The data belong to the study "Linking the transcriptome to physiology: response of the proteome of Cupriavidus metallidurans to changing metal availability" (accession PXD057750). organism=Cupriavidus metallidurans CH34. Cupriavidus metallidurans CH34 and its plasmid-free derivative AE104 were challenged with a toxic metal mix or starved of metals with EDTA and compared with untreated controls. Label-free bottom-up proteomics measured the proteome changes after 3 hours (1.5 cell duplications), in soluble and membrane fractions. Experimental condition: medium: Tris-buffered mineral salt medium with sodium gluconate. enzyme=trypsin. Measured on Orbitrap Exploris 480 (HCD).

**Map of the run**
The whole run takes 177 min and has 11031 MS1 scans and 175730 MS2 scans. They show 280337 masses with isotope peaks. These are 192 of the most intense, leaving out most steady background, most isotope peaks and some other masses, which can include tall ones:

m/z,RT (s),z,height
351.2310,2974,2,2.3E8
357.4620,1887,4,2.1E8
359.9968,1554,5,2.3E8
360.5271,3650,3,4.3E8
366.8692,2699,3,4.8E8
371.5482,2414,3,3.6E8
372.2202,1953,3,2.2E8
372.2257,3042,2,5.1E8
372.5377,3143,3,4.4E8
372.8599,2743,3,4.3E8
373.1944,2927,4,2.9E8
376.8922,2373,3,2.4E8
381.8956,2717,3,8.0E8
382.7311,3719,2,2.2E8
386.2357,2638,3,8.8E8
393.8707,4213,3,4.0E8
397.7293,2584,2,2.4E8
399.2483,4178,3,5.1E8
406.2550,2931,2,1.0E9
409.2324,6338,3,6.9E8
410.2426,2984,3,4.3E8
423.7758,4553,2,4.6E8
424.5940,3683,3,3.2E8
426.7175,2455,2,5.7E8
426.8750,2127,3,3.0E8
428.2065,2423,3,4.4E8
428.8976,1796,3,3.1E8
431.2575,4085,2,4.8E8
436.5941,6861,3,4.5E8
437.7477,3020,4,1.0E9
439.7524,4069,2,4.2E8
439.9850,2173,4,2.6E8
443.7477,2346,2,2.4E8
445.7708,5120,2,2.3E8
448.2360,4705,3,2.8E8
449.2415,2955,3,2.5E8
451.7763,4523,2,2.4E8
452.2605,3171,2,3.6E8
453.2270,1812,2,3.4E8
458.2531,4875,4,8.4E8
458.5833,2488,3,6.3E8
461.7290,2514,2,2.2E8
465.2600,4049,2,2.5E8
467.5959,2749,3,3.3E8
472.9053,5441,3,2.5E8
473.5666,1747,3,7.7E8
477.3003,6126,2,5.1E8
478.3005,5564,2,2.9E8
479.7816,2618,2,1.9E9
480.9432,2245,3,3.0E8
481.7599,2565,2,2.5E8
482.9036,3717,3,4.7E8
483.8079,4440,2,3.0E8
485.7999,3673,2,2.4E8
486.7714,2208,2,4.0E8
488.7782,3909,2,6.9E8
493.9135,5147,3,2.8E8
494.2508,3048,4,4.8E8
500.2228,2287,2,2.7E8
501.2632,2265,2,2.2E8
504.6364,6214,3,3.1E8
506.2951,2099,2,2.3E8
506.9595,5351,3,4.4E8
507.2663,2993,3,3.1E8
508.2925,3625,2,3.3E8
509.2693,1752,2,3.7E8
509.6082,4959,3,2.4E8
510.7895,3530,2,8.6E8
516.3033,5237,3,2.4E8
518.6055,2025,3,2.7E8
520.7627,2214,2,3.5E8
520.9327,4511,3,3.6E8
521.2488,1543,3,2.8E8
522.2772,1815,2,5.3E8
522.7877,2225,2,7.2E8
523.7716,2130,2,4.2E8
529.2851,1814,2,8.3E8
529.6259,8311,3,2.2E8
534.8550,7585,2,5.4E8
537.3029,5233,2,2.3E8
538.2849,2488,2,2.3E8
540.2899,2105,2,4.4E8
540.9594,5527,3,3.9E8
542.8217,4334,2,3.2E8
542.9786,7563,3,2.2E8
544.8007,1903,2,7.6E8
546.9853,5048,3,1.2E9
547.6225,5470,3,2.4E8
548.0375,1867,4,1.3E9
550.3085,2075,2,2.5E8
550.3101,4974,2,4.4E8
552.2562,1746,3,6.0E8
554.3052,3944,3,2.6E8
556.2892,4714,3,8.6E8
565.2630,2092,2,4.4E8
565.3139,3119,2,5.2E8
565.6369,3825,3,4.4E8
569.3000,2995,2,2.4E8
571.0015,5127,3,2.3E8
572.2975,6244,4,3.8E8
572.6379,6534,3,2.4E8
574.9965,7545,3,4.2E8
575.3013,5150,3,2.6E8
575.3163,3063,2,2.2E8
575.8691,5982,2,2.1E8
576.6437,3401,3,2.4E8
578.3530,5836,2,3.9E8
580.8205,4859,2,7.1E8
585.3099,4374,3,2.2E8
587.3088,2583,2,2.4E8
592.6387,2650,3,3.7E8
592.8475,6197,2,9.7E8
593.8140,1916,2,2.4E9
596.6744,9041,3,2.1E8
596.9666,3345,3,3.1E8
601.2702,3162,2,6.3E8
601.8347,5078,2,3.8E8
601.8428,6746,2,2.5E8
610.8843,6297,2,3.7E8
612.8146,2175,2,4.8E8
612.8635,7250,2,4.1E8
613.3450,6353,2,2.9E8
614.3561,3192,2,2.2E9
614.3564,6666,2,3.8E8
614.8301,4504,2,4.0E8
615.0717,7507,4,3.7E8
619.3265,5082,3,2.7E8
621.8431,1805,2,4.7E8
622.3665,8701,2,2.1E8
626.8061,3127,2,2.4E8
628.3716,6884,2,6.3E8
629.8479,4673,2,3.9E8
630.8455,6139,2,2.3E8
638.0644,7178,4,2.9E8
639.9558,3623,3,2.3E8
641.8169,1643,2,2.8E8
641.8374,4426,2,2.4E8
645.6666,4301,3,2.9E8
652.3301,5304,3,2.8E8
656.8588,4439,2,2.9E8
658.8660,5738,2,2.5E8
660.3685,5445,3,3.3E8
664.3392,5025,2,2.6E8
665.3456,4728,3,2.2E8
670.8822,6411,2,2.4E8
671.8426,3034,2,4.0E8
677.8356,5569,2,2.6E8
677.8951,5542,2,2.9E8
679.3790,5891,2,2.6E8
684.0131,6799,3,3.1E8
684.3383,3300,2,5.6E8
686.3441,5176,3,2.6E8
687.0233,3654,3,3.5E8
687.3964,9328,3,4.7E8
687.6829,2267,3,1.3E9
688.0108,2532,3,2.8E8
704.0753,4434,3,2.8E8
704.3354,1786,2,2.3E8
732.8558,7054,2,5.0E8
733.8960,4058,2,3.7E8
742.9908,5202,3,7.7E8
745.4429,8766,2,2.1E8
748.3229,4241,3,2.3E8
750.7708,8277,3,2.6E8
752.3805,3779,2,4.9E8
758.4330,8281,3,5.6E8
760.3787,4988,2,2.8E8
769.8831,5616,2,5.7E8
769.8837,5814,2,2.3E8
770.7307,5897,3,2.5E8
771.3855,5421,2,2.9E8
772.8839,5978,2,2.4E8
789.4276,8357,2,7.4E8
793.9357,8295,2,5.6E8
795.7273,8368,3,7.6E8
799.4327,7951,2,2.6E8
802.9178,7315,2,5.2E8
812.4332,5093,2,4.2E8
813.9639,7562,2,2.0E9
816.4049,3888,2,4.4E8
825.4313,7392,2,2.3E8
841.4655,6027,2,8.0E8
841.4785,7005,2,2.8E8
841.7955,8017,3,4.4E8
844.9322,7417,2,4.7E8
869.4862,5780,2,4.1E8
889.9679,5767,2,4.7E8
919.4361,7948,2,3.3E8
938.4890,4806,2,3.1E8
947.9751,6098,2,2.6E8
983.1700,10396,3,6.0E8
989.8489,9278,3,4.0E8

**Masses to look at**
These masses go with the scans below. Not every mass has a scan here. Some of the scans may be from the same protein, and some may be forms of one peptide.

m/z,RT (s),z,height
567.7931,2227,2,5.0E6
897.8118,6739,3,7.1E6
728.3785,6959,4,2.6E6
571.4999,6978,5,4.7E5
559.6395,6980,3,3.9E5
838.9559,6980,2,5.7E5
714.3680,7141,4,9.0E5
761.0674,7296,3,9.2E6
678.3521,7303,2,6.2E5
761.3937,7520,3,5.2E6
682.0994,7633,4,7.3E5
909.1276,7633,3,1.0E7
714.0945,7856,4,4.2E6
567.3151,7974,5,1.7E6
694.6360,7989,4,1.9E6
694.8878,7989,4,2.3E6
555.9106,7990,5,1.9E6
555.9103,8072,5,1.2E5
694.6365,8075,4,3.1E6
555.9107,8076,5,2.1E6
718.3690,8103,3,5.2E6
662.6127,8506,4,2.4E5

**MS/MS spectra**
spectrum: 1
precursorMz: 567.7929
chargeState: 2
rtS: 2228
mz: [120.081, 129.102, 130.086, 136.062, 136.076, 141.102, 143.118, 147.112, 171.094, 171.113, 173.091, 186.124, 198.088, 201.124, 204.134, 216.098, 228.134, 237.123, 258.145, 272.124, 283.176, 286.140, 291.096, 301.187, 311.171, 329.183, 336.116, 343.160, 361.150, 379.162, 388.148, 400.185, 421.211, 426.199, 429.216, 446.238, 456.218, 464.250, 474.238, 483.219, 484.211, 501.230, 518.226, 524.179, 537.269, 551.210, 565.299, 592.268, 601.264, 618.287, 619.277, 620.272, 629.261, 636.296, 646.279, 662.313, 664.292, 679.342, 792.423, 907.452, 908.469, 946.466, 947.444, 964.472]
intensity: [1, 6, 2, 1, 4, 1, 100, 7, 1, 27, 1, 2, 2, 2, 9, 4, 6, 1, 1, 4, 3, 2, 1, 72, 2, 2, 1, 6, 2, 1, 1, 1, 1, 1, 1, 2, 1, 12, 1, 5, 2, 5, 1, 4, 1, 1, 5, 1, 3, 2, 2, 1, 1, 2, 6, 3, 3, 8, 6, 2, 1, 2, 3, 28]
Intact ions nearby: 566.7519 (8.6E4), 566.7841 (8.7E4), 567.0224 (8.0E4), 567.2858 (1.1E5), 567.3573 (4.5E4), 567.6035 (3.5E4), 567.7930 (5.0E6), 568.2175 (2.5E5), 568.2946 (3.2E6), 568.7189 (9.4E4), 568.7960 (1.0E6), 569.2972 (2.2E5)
Possible sequences:
  AVGDINTYPGK | 0.99
Protein: Ferredoxin--NADP reductase 2 (Rmet_2452, Q1LKJ7)
Peak labels:
- y1-H2O+, 129.102
- y1-NH3+, 130.086
- imm(Y), 136.076
- a2+, 143.118
- y1+, 147.112
- b2+, 171.113
- y2-H2O+, 186.124
- internal NT-H2O, 198.088
- y2+, 204.134
- internal NT, 216.098
- b3+, 228.134
- internal VGD, 272.124
- y3-H2O+, 283.176
- internal GDI, 286.140
- y3+, 301.187
- internal INT-H2O, 311.171
- internal INT, 329.183
- b4+, 343.160
- internal NTY-H2O, 361.150
- internal NTY, 379.162
- internal GDIN, 400.185
- y4-H2O+, 446.238
- y4+, 464.250
- y5+, 565.299
- y6-NH3+, 662.313
- y6+, 679.342
- y7+, 792.423
- y8+, 907.452
- y9-H2O+, 946.466
- y9-NH3+, 947.444
- y9+, 964.472

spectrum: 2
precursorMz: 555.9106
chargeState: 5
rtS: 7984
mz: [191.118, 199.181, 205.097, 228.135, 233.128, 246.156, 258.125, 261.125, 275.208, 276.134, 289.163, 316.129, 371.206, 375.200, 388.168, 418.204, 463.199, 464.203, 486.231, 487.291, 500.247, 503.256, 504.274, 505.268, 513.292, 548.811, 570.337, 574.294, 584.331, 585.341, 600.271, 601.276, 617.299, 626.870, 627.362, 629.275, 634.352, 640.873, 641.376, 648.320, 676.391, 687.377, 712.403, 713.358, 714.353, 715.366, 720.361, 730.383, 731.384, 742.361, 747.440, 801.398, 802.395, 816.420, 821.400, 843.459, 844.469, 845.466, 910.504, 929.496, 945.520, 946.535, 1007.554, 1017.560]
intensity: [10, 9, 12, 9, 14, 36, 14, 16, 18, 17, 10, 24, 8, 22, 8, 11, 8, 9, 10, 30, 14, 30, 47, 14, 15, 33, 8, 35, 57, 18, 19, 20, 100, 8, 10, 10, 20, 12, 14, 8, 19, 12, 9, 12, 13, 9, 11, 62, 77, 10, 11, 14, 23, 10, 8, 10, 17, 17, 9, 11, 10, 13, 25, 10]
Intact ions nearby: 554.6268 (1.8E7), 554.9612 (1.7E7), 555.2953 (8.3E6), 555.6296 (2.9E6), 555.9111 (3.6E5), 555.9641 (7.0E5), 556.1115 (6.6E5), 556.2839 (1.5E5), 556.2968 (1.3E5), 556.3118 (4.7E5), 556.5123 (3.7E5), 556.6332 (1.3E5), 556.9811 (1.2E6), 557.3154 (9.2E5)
Possible sequences:
  KLILSGFHEAALAAFGAAPYIFPDKK | 0.90
Protein: Ferredoxin--NADP reductase 2 (Rmet_2452, Q1LKJ7)
Peak labels:
- y2+, 275.208
- internal AFG, 276.134
- y4+, 487.291
- b9++, 513.292
- b10++, 548.811
- b11++, 584.331
- y5+, 634.352
- b12++, 640.873
- b12++ M+1, 641.376
- b13++, 676.391
- y6+, 747.440
- y7+, 910.504
- y8+, 1007.554

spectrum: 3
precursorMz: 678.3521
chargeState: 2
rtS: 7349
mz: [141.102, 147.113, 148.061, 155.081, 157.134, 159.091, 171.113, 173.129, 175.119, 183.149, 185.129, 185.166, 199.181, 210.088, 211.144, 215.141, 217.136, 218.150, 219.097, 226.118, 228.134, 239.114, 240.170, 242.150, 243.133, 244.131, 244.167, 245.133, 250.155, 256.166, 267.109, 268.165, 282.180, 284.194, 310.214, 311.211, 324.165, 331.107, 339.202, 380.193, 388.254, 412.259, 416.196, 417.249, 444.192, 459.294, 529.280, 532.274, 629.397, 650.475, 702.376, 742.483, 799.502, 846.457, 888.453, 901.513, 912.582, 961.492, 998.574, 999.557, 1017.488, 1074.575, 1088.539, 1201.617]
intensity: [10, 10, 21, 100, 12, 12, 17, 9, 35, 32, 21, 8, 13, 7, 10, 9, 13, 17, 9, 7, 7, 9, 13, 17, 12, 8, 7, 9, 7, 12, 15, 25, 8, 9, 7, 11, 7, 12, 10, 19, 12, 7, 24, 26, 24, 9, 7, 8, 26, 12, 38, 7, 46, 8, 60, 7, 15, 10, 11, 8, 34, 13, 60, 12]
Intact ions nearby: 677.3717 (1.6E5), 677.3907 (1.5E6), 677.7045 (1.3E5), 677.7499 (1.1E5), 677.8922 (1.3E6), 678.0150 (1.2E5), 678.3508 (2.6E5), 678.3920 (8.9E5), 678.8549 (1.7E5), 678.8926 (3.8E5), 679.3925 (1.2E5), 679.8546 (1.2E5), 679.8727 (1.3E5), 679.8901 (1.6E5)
Possible sequences:
  GPIAEWGLDLER | 0.99
Protein: Ferredoxin--NADP reductase 2 (Rmet_2452, Q1LKJ7)
Peak labels:
- b2+, 155.081
- internal IA-CO, 157.134
- imm(W), 159.091
- internal GL, 171.113
- y1+, 175.119
- internal PI-CO, 183.149
- internal IA, 185.129
- internal PI, 211.144
- internal LE-CO, 215.141
- a3+, 240.170
- internal LE, 243.133
- b3-H2O+, 250.155
- b3+, 268.165
- internal PIA, 282.180
- b4+, 339.202
- y3+, 417.249
- y4+, 532.274
- y6+, 702.376
- y7+, 888.453
- y8+, 1017.488
- y9+, 1088.539
- y10+, 1201.617

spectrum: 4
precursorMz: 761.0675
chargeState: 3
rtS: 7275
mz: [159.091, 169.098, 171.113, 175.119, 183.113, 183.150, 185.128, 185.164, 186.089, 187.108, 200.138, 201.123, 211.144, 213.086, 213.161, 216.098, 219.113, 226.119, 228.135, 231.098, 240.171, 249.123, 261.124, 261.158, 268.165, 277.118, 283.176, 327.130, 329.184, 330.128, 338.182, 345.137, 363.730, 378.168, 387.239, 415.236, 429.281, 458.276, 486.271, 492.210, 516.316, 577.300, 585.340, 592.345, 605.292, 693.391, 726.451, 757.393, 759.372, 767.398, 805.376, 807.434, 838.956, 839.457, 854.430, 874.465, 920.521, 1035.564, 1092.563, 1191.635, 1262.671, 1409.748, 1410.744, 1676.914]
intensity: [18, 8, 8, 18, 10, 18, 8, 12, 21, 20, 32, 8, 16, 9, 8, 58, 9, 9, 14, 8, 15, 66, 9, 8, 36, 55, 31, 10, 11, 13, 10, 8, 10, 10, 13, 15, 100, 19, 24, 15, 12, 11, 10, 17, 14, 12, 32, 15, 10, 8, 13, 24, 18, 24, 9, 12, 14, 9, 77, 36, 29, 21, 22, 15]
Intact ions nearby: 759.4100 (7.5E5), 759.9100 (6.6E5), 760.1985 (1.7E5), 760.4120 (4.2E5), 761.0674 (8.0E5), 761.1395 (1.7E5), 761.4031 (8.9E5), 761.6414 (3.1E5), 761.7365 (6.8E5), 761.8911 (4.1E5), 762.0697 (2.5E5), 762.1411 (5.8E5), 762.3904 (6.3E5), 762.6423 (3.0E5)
Possible sequences:
  FETNIPGIFAVGDINTYPGKK | 0.99
Protein: Ferredoxin--NADP reductase 2 (Rmet_2452, Q1LKJ7)
Peak labels:
- internal GI, 171.113
- internal IP-CO, 183.150
- internal NI-CO, 200.138
- internal IP, 211.144
- internal ET-H2O, 213.086
- internal TN, 216.098
- internal FA, 219.113
- internal NI, 228.135
- internal ET, 231.098
- a2+, 249.123
- internal YP, 261.124
- internal IF, 261.158
- internal IPG, 268.165
- b2+, 277.118
- internal PGK, 283.176
- internal ETN-H2O, 327.130
- internal TNI, 329.184
- internal ETN, 345.137
- b3+, 378.168
- internal PGIF, 415.236
- y4+, 429.281
- internal PGIFA, 486.271
- b4+, 492.210
- a5+, 577.300
- internal PGIFAV, 585.340
- y5+, 592.345
- b5+, 605.292
- y6+, 693.391
- b7+, 759.372
- y7+, 807.434
- y16++, 838.956
- y16++ M+1, 839.457
- b8-H2O+, 854.430
- y8+, 920.521
- y10+, 1092.563
- y11+, 1191.635
- y12+, 1262.671
- y13+, 1409.748
- y13+ M+1, 1410.744
- y16+, 1676.914

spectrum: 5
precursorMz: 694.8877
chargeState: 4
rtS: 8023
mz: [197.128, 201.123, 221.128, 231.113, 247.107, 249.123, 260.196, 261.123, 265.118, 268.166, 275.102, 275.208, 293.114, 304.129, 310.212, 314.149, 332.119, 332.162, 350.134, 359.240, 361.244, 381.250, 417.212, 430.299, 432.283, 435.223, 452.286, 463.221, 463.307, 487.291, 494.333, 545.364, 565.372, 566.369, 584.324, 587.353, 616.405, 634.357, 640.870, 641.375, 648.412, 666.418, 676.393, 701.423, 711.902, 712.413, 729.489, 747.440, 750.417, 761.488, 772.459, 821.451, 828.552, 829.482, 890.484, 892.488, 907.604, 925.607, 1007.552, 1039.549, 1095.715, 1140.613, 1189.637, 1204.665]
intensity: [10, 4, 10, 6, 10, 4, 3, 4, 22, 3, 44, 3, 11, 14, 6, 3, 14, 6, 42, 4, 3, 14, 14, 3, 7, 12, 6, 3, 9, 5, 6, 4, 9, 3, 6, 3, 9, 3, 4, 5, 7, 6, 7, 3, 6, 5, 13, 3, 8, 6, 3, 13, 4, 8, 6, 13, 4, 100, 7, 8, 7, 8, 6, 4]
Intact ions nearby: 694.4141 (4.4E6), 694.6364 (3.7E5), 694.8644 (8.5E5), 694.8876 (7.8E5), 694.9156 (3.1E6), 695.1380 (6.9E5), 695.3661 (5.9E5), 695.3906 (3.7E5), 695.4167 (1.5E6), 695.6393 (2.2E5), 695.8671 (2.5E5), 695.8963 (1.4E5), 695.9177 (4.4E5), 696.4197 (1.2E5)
Possible sequences:
  KLILSGFHEAALAAFGAAPYIFPDKK with an M+1 precursor | 0.90
Protein: Ferredoxin--NADP reductase 2 (Rmet_2452, Q1LKJ7)
Peak labels:
- y2+, 275.208
- y4+, 487.291
- b11++, 584.324
- y5+, 634.357
- b12++, 640.870
- b12++ M+1, 641.375
- b13++, 676.393
- b14++, 711.902
- y6+, 747.440
- y7-H2O+, 892.488
- y8+, 1007.552
- y11-NH3+, 1189.637

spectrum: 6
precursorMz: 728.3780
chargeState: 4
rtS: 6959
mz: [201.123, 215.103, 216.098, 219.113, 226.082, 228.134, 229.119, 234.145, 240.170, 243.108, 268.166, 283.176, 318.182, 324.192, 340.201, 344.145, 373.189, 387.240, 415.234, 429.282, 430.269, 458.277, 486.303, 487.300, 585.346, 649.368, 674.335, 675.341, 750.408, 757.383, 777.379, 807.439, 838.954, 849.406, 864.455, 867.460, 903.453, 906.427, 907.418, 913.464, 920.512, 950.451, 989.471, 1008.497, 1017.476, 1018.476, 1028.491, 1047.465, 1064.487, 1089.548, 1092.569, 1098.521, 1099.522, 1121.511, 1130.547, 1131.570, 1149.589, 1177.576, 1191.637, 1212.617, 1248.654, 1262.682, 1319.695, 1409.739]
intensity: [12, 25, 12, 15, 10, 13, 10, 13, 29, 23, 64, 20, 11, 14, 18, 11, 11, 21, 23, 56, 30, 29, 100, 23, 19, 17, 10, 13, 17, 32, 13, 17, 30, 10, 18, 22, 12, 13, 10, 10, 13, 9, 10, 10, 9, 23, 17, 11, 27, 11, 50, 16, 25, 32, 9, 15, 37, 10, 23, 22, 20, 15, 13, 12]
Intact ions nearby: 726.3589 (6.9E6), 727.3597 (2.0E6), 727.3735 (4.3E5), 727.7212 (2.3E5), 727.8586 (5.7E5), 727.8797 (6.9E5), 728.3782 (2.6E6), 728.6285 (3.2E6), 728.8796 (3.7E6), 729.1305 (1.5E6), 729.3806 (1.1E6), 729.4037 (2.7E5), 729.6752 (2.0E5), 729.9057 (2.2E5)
Possible sequences: none found

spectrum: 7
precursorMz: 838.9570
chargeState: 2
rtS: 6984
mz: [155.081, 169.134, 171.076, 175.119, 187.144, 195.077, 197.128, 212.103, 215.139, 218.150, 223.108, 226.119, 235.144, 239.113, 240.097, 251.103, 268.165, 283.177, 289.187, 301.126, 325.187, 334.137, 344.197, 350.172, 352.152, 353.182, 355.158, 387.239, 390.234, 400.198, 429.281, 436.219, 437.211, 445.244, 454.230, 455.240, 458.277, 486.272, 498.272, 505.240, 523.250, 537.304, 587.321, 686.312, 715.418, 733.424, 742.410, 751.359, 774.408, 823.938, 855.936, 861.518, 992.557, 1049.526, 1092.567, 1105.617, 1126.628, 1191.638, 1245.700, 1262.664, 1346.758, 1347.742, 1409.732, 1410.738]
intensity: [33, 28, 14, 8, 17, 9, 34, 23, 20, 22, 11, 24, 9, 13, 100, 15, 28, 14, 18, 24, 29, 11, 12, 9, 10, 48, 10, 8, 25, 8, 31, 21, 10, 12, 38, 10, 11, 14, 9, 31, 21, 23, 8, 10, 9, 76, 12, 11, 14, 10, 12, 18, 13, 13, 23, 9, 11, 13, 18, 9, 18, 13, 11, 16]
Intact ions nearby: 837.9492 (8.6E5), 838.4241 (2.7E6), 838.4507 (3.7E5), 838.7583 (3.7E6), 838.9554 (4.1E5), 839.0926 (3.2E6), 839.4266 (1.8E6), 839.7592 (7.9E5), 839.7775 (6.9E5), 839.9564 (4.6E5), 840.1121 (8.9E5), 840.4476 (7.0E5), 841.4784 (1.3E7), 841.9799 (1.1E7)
Relative to scan 4, this peptide measures about 604.28 Da lighter. Recurring here: scan 4's y4+, y10+, y11+, y12+ and y13+.
Possible sequences:
  PGIFAVGDINTYPGKK | 0.80
  something else | 0.20
Protein: Ferredoxin--NADP reductase 2 (Rmet_2452, Q1LKJ7), if the peptide is right
Peak labels:
- b2+, 155.081
- b3+, 268.165
- y4+, 429.281
- a5+, 458.277
- b5+, 486.272
- y11-H2O++, 587.321
- y10+, 1092.567
- y11+, 1191.638
- y12+, 1262.664
- y13+, 1409.732
- y13+ M+1, 1410.738

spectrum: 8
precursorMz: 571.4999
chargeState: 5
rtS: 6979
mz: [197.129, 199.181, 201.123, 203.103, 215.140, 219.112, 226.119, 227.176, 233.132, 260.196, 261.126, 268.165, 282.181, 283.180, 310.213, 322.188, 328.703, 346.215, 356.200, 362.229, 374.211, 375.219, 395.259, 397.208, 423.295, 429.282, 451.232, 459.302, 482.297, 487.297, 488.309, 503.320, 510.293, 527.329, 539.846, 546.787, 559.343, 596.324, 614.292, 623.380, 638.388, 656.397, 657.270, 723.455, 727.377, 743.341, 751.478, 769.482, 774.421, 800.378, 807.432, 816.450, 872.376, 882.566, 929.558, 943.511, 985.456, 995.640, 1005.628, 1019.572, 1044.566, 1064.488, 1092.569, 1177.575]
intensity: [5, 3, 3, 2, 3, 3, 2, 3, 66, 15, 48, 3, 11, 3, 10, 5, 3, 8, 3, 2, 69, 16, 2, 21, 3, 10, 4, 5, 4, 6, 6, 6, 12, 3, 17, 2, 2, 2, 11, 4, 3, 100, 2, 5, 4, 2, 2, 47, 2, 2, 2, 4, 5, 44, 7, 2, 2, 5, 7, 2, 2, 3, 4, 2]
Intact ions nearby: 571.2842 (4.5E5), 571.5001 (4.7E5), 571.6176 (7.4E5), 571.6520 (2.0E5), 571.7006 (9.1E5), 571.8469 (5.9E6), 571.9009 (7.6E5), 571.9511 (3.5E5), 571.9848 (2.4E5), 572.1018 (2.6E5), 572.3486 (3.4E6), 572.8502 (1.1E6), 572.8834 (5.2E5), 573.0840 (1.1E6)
Against scan 4, this peptide measures about 572.28 Da heavier. Recurring here: scan 4's y4+, y7+ and y10+. Shifted by that mass: that scan's b4+ to 1064.488 (b9+ here), b5+ to 1177.575 (b10+ here).
Possible sequences:
  VDTEKFETNIPGIFAVGDINTYPGKK | 0.60
  something else | 0.40
Protein: Ferredoxin--NADP reductase 2 (Rmet_2452, Q1LKJ7), if the peptide is right
Peak labels:
- y4+, 429.282
- y10++, 546.787
- y11++, 596.324
- y7+, 807.432
- y18-H2O++, 943.511
- b9+, 1064.488
- y10+, 1092.569
- b10+, 1177.575
Likely interfering peptide: M[Oxidation]LLIPAIDLK [z=2] - y2+ 260.196, b2+ 261.126, b3+ 374.211, b4+ 487.297, y4+ 488.309, y5+ 559.343, y6+ 656.397, y7+ 769.482, y8+ 882.566

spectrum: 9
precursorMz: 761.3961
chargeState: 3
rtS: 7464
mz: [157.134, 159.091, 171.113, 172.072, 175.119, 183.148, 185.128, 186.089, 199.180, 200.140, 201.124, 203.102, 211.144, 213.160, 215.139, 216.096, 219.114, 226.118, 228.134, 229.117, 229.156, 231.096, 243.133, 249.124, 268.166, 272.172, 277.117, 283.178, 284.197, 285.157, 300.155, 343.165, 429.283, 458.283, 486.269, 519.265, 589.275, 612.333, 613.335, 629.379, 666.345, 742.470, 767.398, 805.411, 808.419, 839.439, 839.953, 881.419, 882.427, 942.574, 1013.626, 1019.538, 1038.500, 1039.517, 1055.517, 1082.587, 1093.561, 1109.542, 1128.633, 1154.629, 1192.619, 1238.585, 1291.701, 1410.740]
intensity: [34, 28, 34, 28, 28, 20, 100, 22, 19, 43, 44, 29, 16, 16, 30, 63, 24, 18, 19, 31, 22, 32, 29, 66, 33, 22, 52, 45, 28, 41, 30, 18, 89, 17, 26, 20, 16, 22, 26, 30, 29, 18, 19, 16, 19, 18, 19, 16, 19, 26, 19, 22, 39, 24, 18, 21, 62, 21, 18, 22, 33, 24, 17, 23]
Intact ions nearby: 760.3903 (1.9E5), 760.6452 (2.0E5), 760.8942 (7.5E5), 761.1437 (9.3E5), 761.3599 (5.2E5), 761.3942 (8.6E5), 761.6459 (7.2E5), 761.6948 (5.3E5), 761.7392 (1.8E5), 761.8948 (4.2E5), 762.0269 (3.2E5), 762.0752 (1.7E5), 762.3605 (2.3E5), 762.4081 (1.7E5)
Relative to scan 4, this peptide measures about 0.99 Da heavier. The peaks in common include scan 4's b2+ and y4+. Shifted by that mass, divided by the ion's charge: that scan's y7+ to 808.419, y10+ to 1093.561, y11+ to 1192.619, y13+ to 1410.740, y16++ to 839.439.
Possible sequences:
  FETNIPGIFAVGDIN[Deamidated]TYPGKK | 0.80
  something else | 0.20
Protein: Ferredoxin--NADP reductase 2 (Rmet_2452, Q1LKJ7), if the peptide is right
Peak labels:
- internal AVG, 228.134
- a2+, 249.124
- internal IPG, 268.166
- b2+, 277.117
- internal PGK, 283.178
- y4+, 429.283
- internal PGIFA, 486.269
- y7+, 808.419
- y16++, 839.439
- b9+, 1019.538
- y10+, 1093.561
- y11+, 1192.619
- y13+, 1410.740

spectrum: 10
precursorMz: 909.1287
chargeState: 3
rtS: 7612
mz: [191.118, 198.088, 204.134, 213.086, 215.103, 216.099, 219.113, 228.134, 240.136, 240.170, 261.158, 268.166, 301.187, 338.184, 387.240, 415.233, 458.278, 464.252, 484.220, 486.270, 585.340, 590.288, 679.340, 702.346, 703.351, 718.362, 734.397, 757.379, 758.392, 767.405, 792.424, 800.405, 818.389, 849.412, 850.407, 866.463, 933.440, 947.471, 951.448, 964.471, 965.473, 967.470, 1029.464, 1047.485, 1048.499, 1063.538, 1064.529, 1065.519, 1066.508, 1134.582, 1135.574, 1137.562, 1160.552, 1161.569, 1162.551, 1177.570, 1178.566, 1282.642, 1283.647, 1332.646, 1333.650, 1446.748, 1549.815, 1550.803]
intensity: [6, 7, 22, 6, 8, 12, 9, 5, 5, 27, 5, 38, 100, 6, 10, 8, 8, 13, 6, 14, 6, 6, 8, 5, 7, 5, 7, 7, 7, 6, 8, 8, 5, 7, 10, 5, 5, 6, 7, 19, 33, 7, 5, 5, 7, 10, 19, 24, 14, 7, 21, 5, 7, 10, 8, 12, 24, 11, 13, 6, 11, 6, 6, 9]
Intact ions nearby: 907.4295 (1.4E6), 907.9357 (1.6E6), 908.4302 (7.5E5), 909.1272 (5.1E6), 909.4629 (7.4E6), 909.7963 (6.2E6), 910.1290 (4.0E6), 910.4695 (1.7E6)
Compared with scan 1, the neutral mass is about 1590.79 Da heavier. Shared peaks include scan 1's y2+, y3+, y4+, y6+, y7+ and y9+.
Possible sequences:
  VDTEKFETNIPGIFAVGDINTYPGK | 0.90
Protein: Ferredoxin--NADP reductase 2 (Rmet_2452, Q1LKJ7)
Peak labels:
- y2+, 204.134
- b2+, 215.103
- internal AVG, 228.134
- internal IPG, 268.166
- y3+, 301.187
- internal PGIF, 415.233
- y4+, 464.252
- internal PGIFA, 486.270
- internal PGIFAV, 585.340
- y6+, 679.340
- b6-H2O+, 702.346
- y7+, 792.424
- y9+, 964.471
- b18++, 967.470
- y10+, 1063.538
- y11+, 1134.582
- b10-NH3+, 1160.552
- b10+, 1177.570

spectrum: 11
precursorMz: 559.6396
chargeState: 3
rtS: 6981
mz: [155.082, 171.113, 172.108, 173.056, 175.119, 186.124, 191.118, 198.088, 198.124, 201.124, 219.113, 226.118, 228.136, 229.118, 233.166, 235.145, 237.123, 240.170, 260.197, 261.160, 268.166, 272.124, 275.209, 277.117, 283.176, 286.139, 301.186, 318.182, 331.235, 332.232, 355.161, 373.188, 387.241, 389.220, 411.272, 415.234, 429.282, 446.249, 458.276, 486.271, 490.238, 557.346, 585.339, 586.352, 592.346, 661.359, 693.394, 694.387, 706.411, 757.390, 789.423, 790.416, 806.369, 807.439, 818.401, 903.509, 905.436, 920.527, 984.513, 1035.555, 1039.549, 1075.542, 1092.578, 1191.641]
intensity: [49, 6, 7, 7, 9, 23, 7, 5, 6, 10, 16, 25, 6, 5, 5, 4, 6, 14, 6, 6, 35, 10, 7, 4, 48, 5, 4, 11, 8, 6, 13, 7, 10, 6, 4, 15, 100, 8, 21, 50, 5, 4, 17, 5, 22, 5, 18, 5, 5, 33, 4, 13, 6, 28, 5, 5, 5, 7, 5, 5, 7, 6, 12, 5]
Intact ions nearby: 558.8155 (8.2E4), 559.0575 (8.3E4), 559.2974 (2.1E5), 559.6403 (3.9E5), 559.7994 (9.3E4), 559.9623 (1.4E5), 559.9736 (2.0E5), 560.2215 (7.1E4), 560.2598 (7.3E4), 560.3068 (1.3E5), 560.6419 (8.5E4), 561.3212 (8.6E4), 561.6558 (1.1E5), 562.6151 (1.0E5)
Compared with scan 4, the neutral mass is about 604.28 Da lighter. Recurring here: scan 4's y4+, y5+, y6+, y7+, y8+, y10+ and y11+.
Possible sequences:
  PGIFAVGDINTYPGKK | 0.99
Protein: Ferredoxin--NADP reductase 2 (Rmet_2452, Q1LKJ7)
Peak labels:
- b2+, 155.082
- internal GI, 171.113
- internal GD, 173.056
- internal GK, 186.124
- internal FA-CO, 191.118
- internal DI-CO, 201.124
- internal FA, 219.113
- internal IN, 228.136
- internal DI, 229.118
- internal IF-CO, 233.166
- a3+, 240.170
- internal IF, 261.160
- b3+, 268.166
- internal VGD, 272.124
- y2+, 275.209
- internal PGK, 283.176
- internal GDI, 286.139
- internal GIF, 318.182
- y3+, 332.232
- a4+, 387.241
- internal GIFA, 389.220
- y4-H2O+, 411.272
- b4+, 415.234
- y4+, 429.282
- a5+, 458.276
- b5+, 486.271
- a6+, 557.346
- b6+, 585.339
- y5+, 592.346
- y6+, 693.394
- b8+, 757.390
- y7-H2O+, 789.423
- y7+, 807.439
- y8+, 920.527
- b10+, 984.513
- y9+, 1035.555
- y10-NH3+, 1075.542
- y10+, 1092.578
- y11+, 1191.641

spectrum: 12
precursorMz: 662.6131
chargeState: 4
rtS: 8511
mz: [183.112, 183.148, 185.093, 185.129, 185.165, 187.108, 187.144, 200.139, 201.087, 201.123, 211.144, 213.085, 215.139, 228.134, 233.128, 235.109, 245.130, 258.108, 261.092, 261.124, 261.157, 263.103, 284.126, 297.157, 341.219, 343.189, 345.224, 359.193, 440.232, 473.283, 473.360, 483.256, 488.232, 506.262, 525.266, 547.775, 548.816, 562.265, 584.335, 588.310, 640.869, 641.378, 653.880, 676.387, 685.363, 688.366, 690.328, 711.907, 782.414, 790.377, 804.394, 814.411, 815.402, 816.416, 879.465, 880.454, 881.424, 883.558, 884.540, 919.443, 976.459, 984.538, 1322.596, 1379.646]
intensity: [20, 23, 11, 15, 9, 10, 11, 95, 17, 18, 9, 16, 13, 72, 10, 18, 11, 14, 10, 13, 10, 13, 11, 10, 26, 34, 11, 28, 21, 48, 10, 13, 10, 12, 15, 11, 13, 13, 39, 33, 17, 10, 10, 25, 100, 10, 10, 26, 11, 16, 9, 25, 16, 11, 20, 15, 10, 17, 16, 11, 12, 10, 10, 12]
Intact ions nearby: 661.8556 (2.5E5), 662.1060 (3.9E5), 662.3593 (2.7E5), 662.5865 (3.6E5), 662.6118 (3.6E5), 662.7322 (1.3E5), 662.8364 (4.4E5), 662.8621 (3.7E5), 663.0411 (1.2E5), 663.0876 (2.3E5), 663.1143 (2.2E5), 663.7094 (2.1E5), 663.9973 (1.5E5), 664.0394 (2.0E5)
Compared with scan 2, this peptide measures about 128.09 Da lighter. Recurring here: scan 2's b10++, b11++, b12++ and b13++. Moved by the same mass: scan 2's y4+ to 359.193 (y3+ here), y5+ to 506.262 (y4+ here), y7+ to 782.414 (y6+ here), y8+ to 879.465 (y7+ here).
Possible sequences:
  KLILSGFHEAALAAFGAAPYIFPDK | 0.90
Protein: Ferredoxin--NADP reductase 2 (Rmet_2452, Q1LKJ7)
Peak labels:
- y3+, 359.193
- y7++, 440.232
- y4+, 506.262
- b10++, 548.816
- b11++, 584.335
- b12++, 640.869
- b13++, 676.387
- b14++, 711.907
- y6+, 782.414
- y7+, 879.465

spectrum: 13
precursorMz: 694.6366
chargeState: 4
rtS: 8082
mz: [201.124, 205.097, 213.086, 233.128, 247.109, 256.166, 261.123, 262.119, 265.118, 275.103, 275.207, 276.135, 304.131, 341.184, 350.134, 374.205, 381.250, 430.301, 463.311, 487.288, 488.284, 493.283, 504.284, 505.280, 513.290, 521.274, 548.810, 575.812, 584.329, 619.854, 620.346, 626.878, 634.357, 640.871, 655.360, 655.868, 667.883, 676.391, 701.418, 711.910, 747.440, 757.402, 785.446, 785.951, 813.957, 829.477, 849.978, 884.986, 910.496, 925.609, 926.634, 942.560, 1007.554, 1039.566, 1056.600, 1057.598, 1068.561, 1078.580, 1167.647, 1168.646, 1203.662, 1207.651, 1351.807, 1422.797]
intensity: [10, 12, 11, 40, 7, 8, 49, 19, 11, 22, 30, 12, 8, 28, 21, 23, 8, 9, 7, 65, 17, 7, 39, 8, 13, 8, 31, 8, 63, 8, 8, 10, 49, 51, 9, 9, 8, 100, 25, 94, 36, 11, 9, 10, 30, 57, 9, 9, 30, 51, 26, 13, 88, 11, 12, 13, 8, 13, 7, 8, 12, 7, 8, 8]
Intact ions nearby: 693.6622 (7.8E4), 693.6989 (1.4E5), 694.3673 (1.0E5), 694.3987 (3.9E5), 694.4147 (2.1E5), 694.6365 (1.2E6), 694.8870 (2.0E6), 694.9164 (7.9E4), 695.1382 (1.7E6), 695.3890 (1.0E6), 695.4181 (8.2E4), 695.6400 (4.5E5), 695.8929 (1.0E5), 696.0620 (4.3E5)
The same neutral mass as scan 2, in a different charge state, but 2 min later. Recurring here: that scan's b12++, b13++, y2+, y4+, y5+, y6+, y7+ and y8+.
Possible sequences:
  KLILSGFHEAALAAFGAAPYIFPDKK | 0.99
Protein: Ferredoxin--NADP reductase 2 (Rmet_2452, Q1LKJ7)
Peak labels:
- internal LS, 201.124
- internal GF, 205.097
- internal PD, 213.086
- internal PY-CO, 233.128
- internal AAL, 256.166
- internal PY, 261.123
- y2+, 275.207
- internal AFG, 276.135
- internal PDK, 341.184
- internal PYI, 374.205
- y4+, 487.288
- y8++, 504.284
- b9++, 513.290
- internal PYIF, 521.274
- b10++, 548.810
- b11-NH3++, 575.812
- b11++, 584.329
- y5+, 634.357
- b12++, 640.871
- b13-NH3++, 667.883
- b13++, 676.391
- b14++, 711.910
- y6+, 747.440
- b15++, 785.446
- b15++ M+1, 785.951
- b16++, 813.957
- b18++, 884.986
- y7+, 910.496
- y8+, 1007.554
- y9+, 1078.580
- b11+, 1167.647
- b11+ M+1, 1168.646
- b14+, 1422.797
Likely interfering peptide: AIFNLGAGVDGILK [z=2] - y4+ 430.301, y7+ 701.418, y9+ 829.477, y10+ 942.560, y11+ 1056.600

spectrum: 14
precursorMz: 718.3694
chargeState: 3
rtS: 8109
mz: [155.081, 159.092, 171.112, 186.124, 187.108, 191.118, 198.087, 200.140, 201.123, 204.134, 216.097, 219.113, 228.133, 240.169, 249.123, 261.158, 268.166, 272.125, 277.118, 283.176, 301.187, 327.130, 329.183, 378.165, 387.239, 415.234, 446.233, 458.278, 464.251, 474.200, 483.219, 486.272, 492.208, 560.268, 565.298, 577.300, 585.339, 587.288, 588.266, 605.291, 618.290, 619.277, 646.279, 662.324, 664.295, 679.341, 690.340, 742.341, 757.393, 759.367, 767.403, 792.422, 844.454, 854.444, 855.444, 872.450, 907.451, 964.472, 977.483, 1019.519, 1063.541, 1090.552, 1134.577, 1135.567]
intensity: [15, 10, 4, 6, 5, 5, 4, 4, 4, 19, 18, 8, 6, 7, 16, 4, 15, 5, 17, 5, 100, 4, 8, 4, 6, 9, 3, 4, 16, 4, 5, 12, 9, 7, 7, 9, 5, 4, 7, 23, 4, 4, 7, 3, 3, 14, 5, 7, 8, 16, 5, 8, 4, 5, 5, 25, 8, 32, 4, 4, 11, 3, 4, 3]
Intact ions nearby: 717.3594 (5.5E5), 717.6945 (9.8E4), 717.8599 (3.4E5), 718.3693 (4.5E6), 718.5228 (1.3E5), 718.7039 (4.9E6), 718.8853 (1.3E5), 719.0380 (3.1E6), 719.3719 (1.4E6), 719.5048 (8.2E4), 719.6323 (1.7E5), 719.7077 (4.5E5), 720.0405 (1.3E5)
Relative to scan 4, this peptide measures about 128.09 Da lighter. The peaks in common include that scan's b2+, b3+, b4+, b5+ and b7+. Shifted by that mass: that scan's y4+ to 301.187 (y3+ here), y5+ to 464.251 (y4+ here), y6+ to 565.298 (y5+ here), y7+ to 679.341 (y6+ here), y8+ to 792.422 (y7+ here).
Possible sequences:
  FETNIPGIFAVGDINTYPGK | 0.99
Protein: Ferredoxin--NADP reductase 2 (Rmet_2452, Q1LKJ7)
Peak labels:
- internal PG, 155.081
- internal GI, 171.112
- y2-H2O+, 186.124
- y2-NH3+, 187.108
- internal FA-CO, 191.118
- internal TN-H2O, 198.087
- internal NI-CO, 200.140
- y2+, 204.134
- internal TN, 216.097
- internal FA, 219.113
- internal NI, 228.133
- a2+, 249.123
- internal IF, 261.158
- internal IPG, 268.166
- internal VGD, 272.125
- b2+, 277.118
- y3-H2O+, 283.176
- y3+, 301.187
- internal TNI, 329.183
- b3+, 378.165
- internal PGIF, 415.234
- y4+, 464.251
- b4-H2O+, 474.200
- internal PGIFA, 486.272
- b4+, 492.208
- y5+, 565.298
- a5+, 577.300
- internal PGIFAV, 585.339
- b5-NH3+, 588.266
- b5+, 605.291
- y6+, 679.341
- b7-NH3+, 742.341
- b7+, 759.367
- y7+, 792.422
- a8+, 844.454
- b8-H2O+, 854.444
- b8-H2O+ M+1, 855.444
- b8+, 872.450
- y8+, 907.451
- y9+, 964.472
- b9+, 1019.519
- y10+, 1063.541
- b10+, 1090.552
- y11+, 1134.577

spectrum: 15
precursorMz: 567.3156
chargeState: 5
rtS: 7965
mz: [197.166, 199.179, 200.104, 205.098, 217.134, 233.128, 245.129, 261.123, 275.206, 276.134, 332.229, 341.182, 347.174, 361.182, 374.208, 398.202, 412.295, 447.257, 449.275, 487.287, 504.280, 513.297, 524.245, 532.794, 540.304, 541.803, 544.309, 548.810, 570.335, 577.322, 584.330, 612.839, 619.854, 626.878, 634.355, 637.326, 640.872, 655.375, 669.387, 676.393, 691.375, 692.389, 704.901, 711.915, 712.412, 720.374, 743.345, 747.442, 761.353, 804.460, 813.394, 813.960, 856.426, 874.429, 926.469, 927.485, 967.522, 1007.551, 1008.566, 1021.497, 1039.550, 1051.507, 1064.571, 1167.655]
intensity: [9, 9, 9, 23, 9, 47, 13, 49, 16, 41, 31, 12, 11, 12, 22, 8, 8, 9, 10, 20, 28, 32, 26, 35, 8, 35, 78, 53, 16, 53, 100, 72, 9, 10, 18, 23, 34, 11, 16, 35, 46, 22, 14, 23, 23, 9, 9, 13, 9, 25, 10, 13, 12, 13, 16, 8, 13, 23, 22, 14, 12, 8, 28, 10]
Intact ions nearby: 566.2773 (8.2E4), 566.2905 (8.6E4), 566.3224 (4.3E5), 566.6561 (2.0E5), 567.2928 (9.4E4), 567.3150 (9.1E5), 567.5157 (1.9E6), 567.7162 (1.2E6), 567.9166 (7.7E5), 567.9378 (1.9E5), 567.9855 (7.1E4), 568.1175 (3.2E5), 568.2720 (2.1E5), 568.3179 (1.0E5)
Relative to scan 13, this peptide measures about 57.02 Da heavier. Recurring here: scan 13's b9++, b10++, b11+, b11++, b12++, b13++, b14++ and b16++. Moved by the same mass: scan 13's y2+ to 332.229, y4+ to 544.309, y5+ to 691.375, y6+ to 804.460, y7+ to 967.522.
Possible sequences:
  KLILSGFHEAALAAFGAAPYIFPDK[Carbamidomethyl]K | 0.65
  KLILSGFHEAALAAFGAAPYIFPDKK[Carbamidomethyl] | 0.05
  something else | 0.30
Protein: Ferredoxin--NADP reductase 2 (Rmet_2452, Q1LKJ7), if the peptide is right
Peak labels (best match):
- internal GAA, 200.104
- internal GF, 205.098
- internal FP-CO, 217.134
- internal PY-CO, 233.128
- internal FP, 245.129
- internal PY, 261.123
- internal AFG, 276.134
- y2+, 332.229
- internal AAFG, 347.174
- internal PYI, 374.208
- internal PDK[Carbamidomethyl], 398.202
- y3+, 447.257
- b9-H2O++, 504.280
- b9++, 513.297
- y8++, 532.794
- b10-NH3++, 540.304
- y4+, 544.309
- b10++, 548.810
- b11++, 584.330
- b12++, 640.872
- b13++, 676.393
- y5+, 691.375
- b14++, 711.915
- b14++ M+1, 712.412
- y6+, 804.460
- b16++, 813.960
- y7+, 967.522
- y8+, 1064.571
- b11+, 1167.655

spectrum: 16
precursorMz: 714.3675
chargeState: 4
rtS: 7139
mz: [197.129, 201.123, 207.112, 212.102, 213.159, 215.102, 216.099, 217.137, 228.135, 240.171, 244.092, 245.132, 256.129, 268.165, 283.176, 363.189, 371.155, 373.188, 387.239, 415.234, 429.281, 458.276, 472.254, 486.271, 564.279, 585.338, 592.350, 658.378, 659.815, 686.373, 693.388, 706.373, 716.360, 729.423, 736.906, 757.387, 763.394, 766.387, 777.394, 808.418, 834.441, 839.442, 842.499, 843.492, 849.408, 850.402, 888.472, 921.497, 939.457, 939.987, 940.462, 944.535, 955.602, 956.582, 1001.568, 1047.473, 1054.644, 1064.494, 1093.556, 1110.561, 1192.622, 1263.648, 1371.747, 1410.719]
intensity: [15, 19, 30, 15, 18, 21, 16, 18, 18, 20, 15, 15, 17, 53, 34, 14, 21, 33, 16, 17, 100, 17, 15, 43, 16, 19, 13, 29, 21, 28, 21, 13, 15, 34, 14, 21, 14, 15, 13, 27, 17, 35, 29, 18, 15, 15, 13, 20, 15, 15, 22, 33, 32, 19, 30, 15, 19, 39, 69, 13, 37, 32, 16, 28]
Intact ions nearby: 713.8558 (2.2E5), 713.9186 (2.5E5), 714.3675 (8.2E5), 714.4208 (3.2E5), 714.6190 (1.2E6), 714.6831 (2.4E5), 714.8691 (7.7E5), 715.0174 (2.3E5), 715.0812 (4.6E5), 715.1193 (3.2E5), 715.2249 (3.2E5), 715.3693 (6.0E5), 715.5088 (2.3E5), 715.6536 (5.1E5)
Compared with scan 10, the neutral mass is about 129.08 Da heavier. Recurring here: that scan's b2+. Shifted by that mass: that scan's y6+ to 808.418 (y7+ here), y7+ to 921.497 (y8+ here), y9+ to 1093.556 (y10+ here), y10+ to 1192.622 (y11+ here), y11+ to 1263.648 (y12+ here).
Possible sequences:
  VDTEKFETNIPGIFAVGDIN[Deamidated]TYPGKK | 0.99
Protein: Ferredoxin--NADP reductase 2 (Rmet_2452, Q1LKJ7)
Peak labels:
- b2+, 215.102
- internal AVG, 228.135
- internal IPG, 268.165
- internal PGK, 283.176
- internal PGIF, 415.234
- y4+, 429.281
- internal PGIFA, 486.271
- internal PGIFAV, 585.338
- y5+, 592.350
- y6+, 693.388
- y7+, 808.418
- y16++, 839.442
- b7+, 849.408
- y8+, 921.497
- b9-NH3+, 1047.473
- b9+, 1064.494
- y10+, 1093.556
- y11+, 1192.622
- y12+, 1263.648
- y13+, 1410.719

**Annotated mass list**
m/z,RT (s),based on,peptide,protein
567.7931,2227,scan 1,AVGDINTYPGK,Rmet_2452
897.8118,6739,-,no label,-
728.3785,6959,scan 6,no label,-
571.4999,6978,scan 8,VDTEKFETNIPGIFAVGDINTYPGKK (uncertain),"Rmet_2452, if the peptide is right"
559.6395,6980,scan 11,PGIFAVGDINTYPGKK,Rmet_2452
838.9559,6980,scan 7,PGIFAVGDINTYPGKK (uncertain),"Rmet_2452, if the peptide is right"
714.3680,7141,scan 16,VDTEKFETNIPGIFAVGDIN[Deamidated]TYPGKK,Rmet_2452
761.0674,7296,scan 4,FETNIPGIFAVGDINTYPGKK,Rmet_2452
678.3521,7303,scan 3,GPIAEWGLDLER,Rmet_2452
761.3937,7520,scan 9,FETNIPGIFAVGDIN[Deamidated]TYPGKK (uncertain),"Rmet_2452, if the peptide is right"
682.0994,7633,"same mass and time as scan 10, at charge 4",VDTEKFETNIPGIFAVGDINTYPGK,Rmet_2452
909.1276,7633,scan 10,VDTEKFETNIPGIFAVGDINTYPGK,Rmet_2452
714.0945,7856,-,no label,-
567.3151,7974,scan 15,KLILSGFHEAALAAFGAAPYIFPDK[Carbamidomethyl]K (uncertain),"Rmet_2452, if the peptide is right"
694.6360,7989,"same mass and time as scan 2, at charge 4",KLILSGFHEAALAAFGAAPYIFPDKK,Rmet_2452
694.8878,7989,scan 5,KLILSGFHEAALAAFGAAPYIFPDKK with an M+1 precursor,Rmet_2452
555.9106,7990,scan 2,KLILSGFHEAALAAFGAAPYIFPDKK,Rmet_2452
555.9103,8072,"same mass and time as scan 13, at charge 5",KLILSGFHEAALAAFGAAPYIFPDKK,Rmet_2452
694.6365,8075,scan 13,KLILSGFHEAALAAFGAAPYIFPDKK,Rmet_2452
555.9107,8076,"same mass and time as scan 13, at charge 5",KLILSGFHEAALAAFGAAPYIFPDKK,Rmet_2452
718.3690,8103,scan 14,FETNIPGIFAVGDINTYPGK,Rmet_2452
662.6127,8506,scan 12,KLILSGFHEAALAAFGAAPYIFPDK,Rmet_2452

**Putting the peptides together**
- Scans 1, 2, 3, 4, 5, 10, 11, 12, 13, 14 and 16: 9 peptides of Ferredoxin--NADP reductase 2 (Rmet_2452, Q1LKJ7). These scans cover residues 276-287 and 292-343 of its 367 residues. Scans 7, 8, 9 and 15 may belong here too.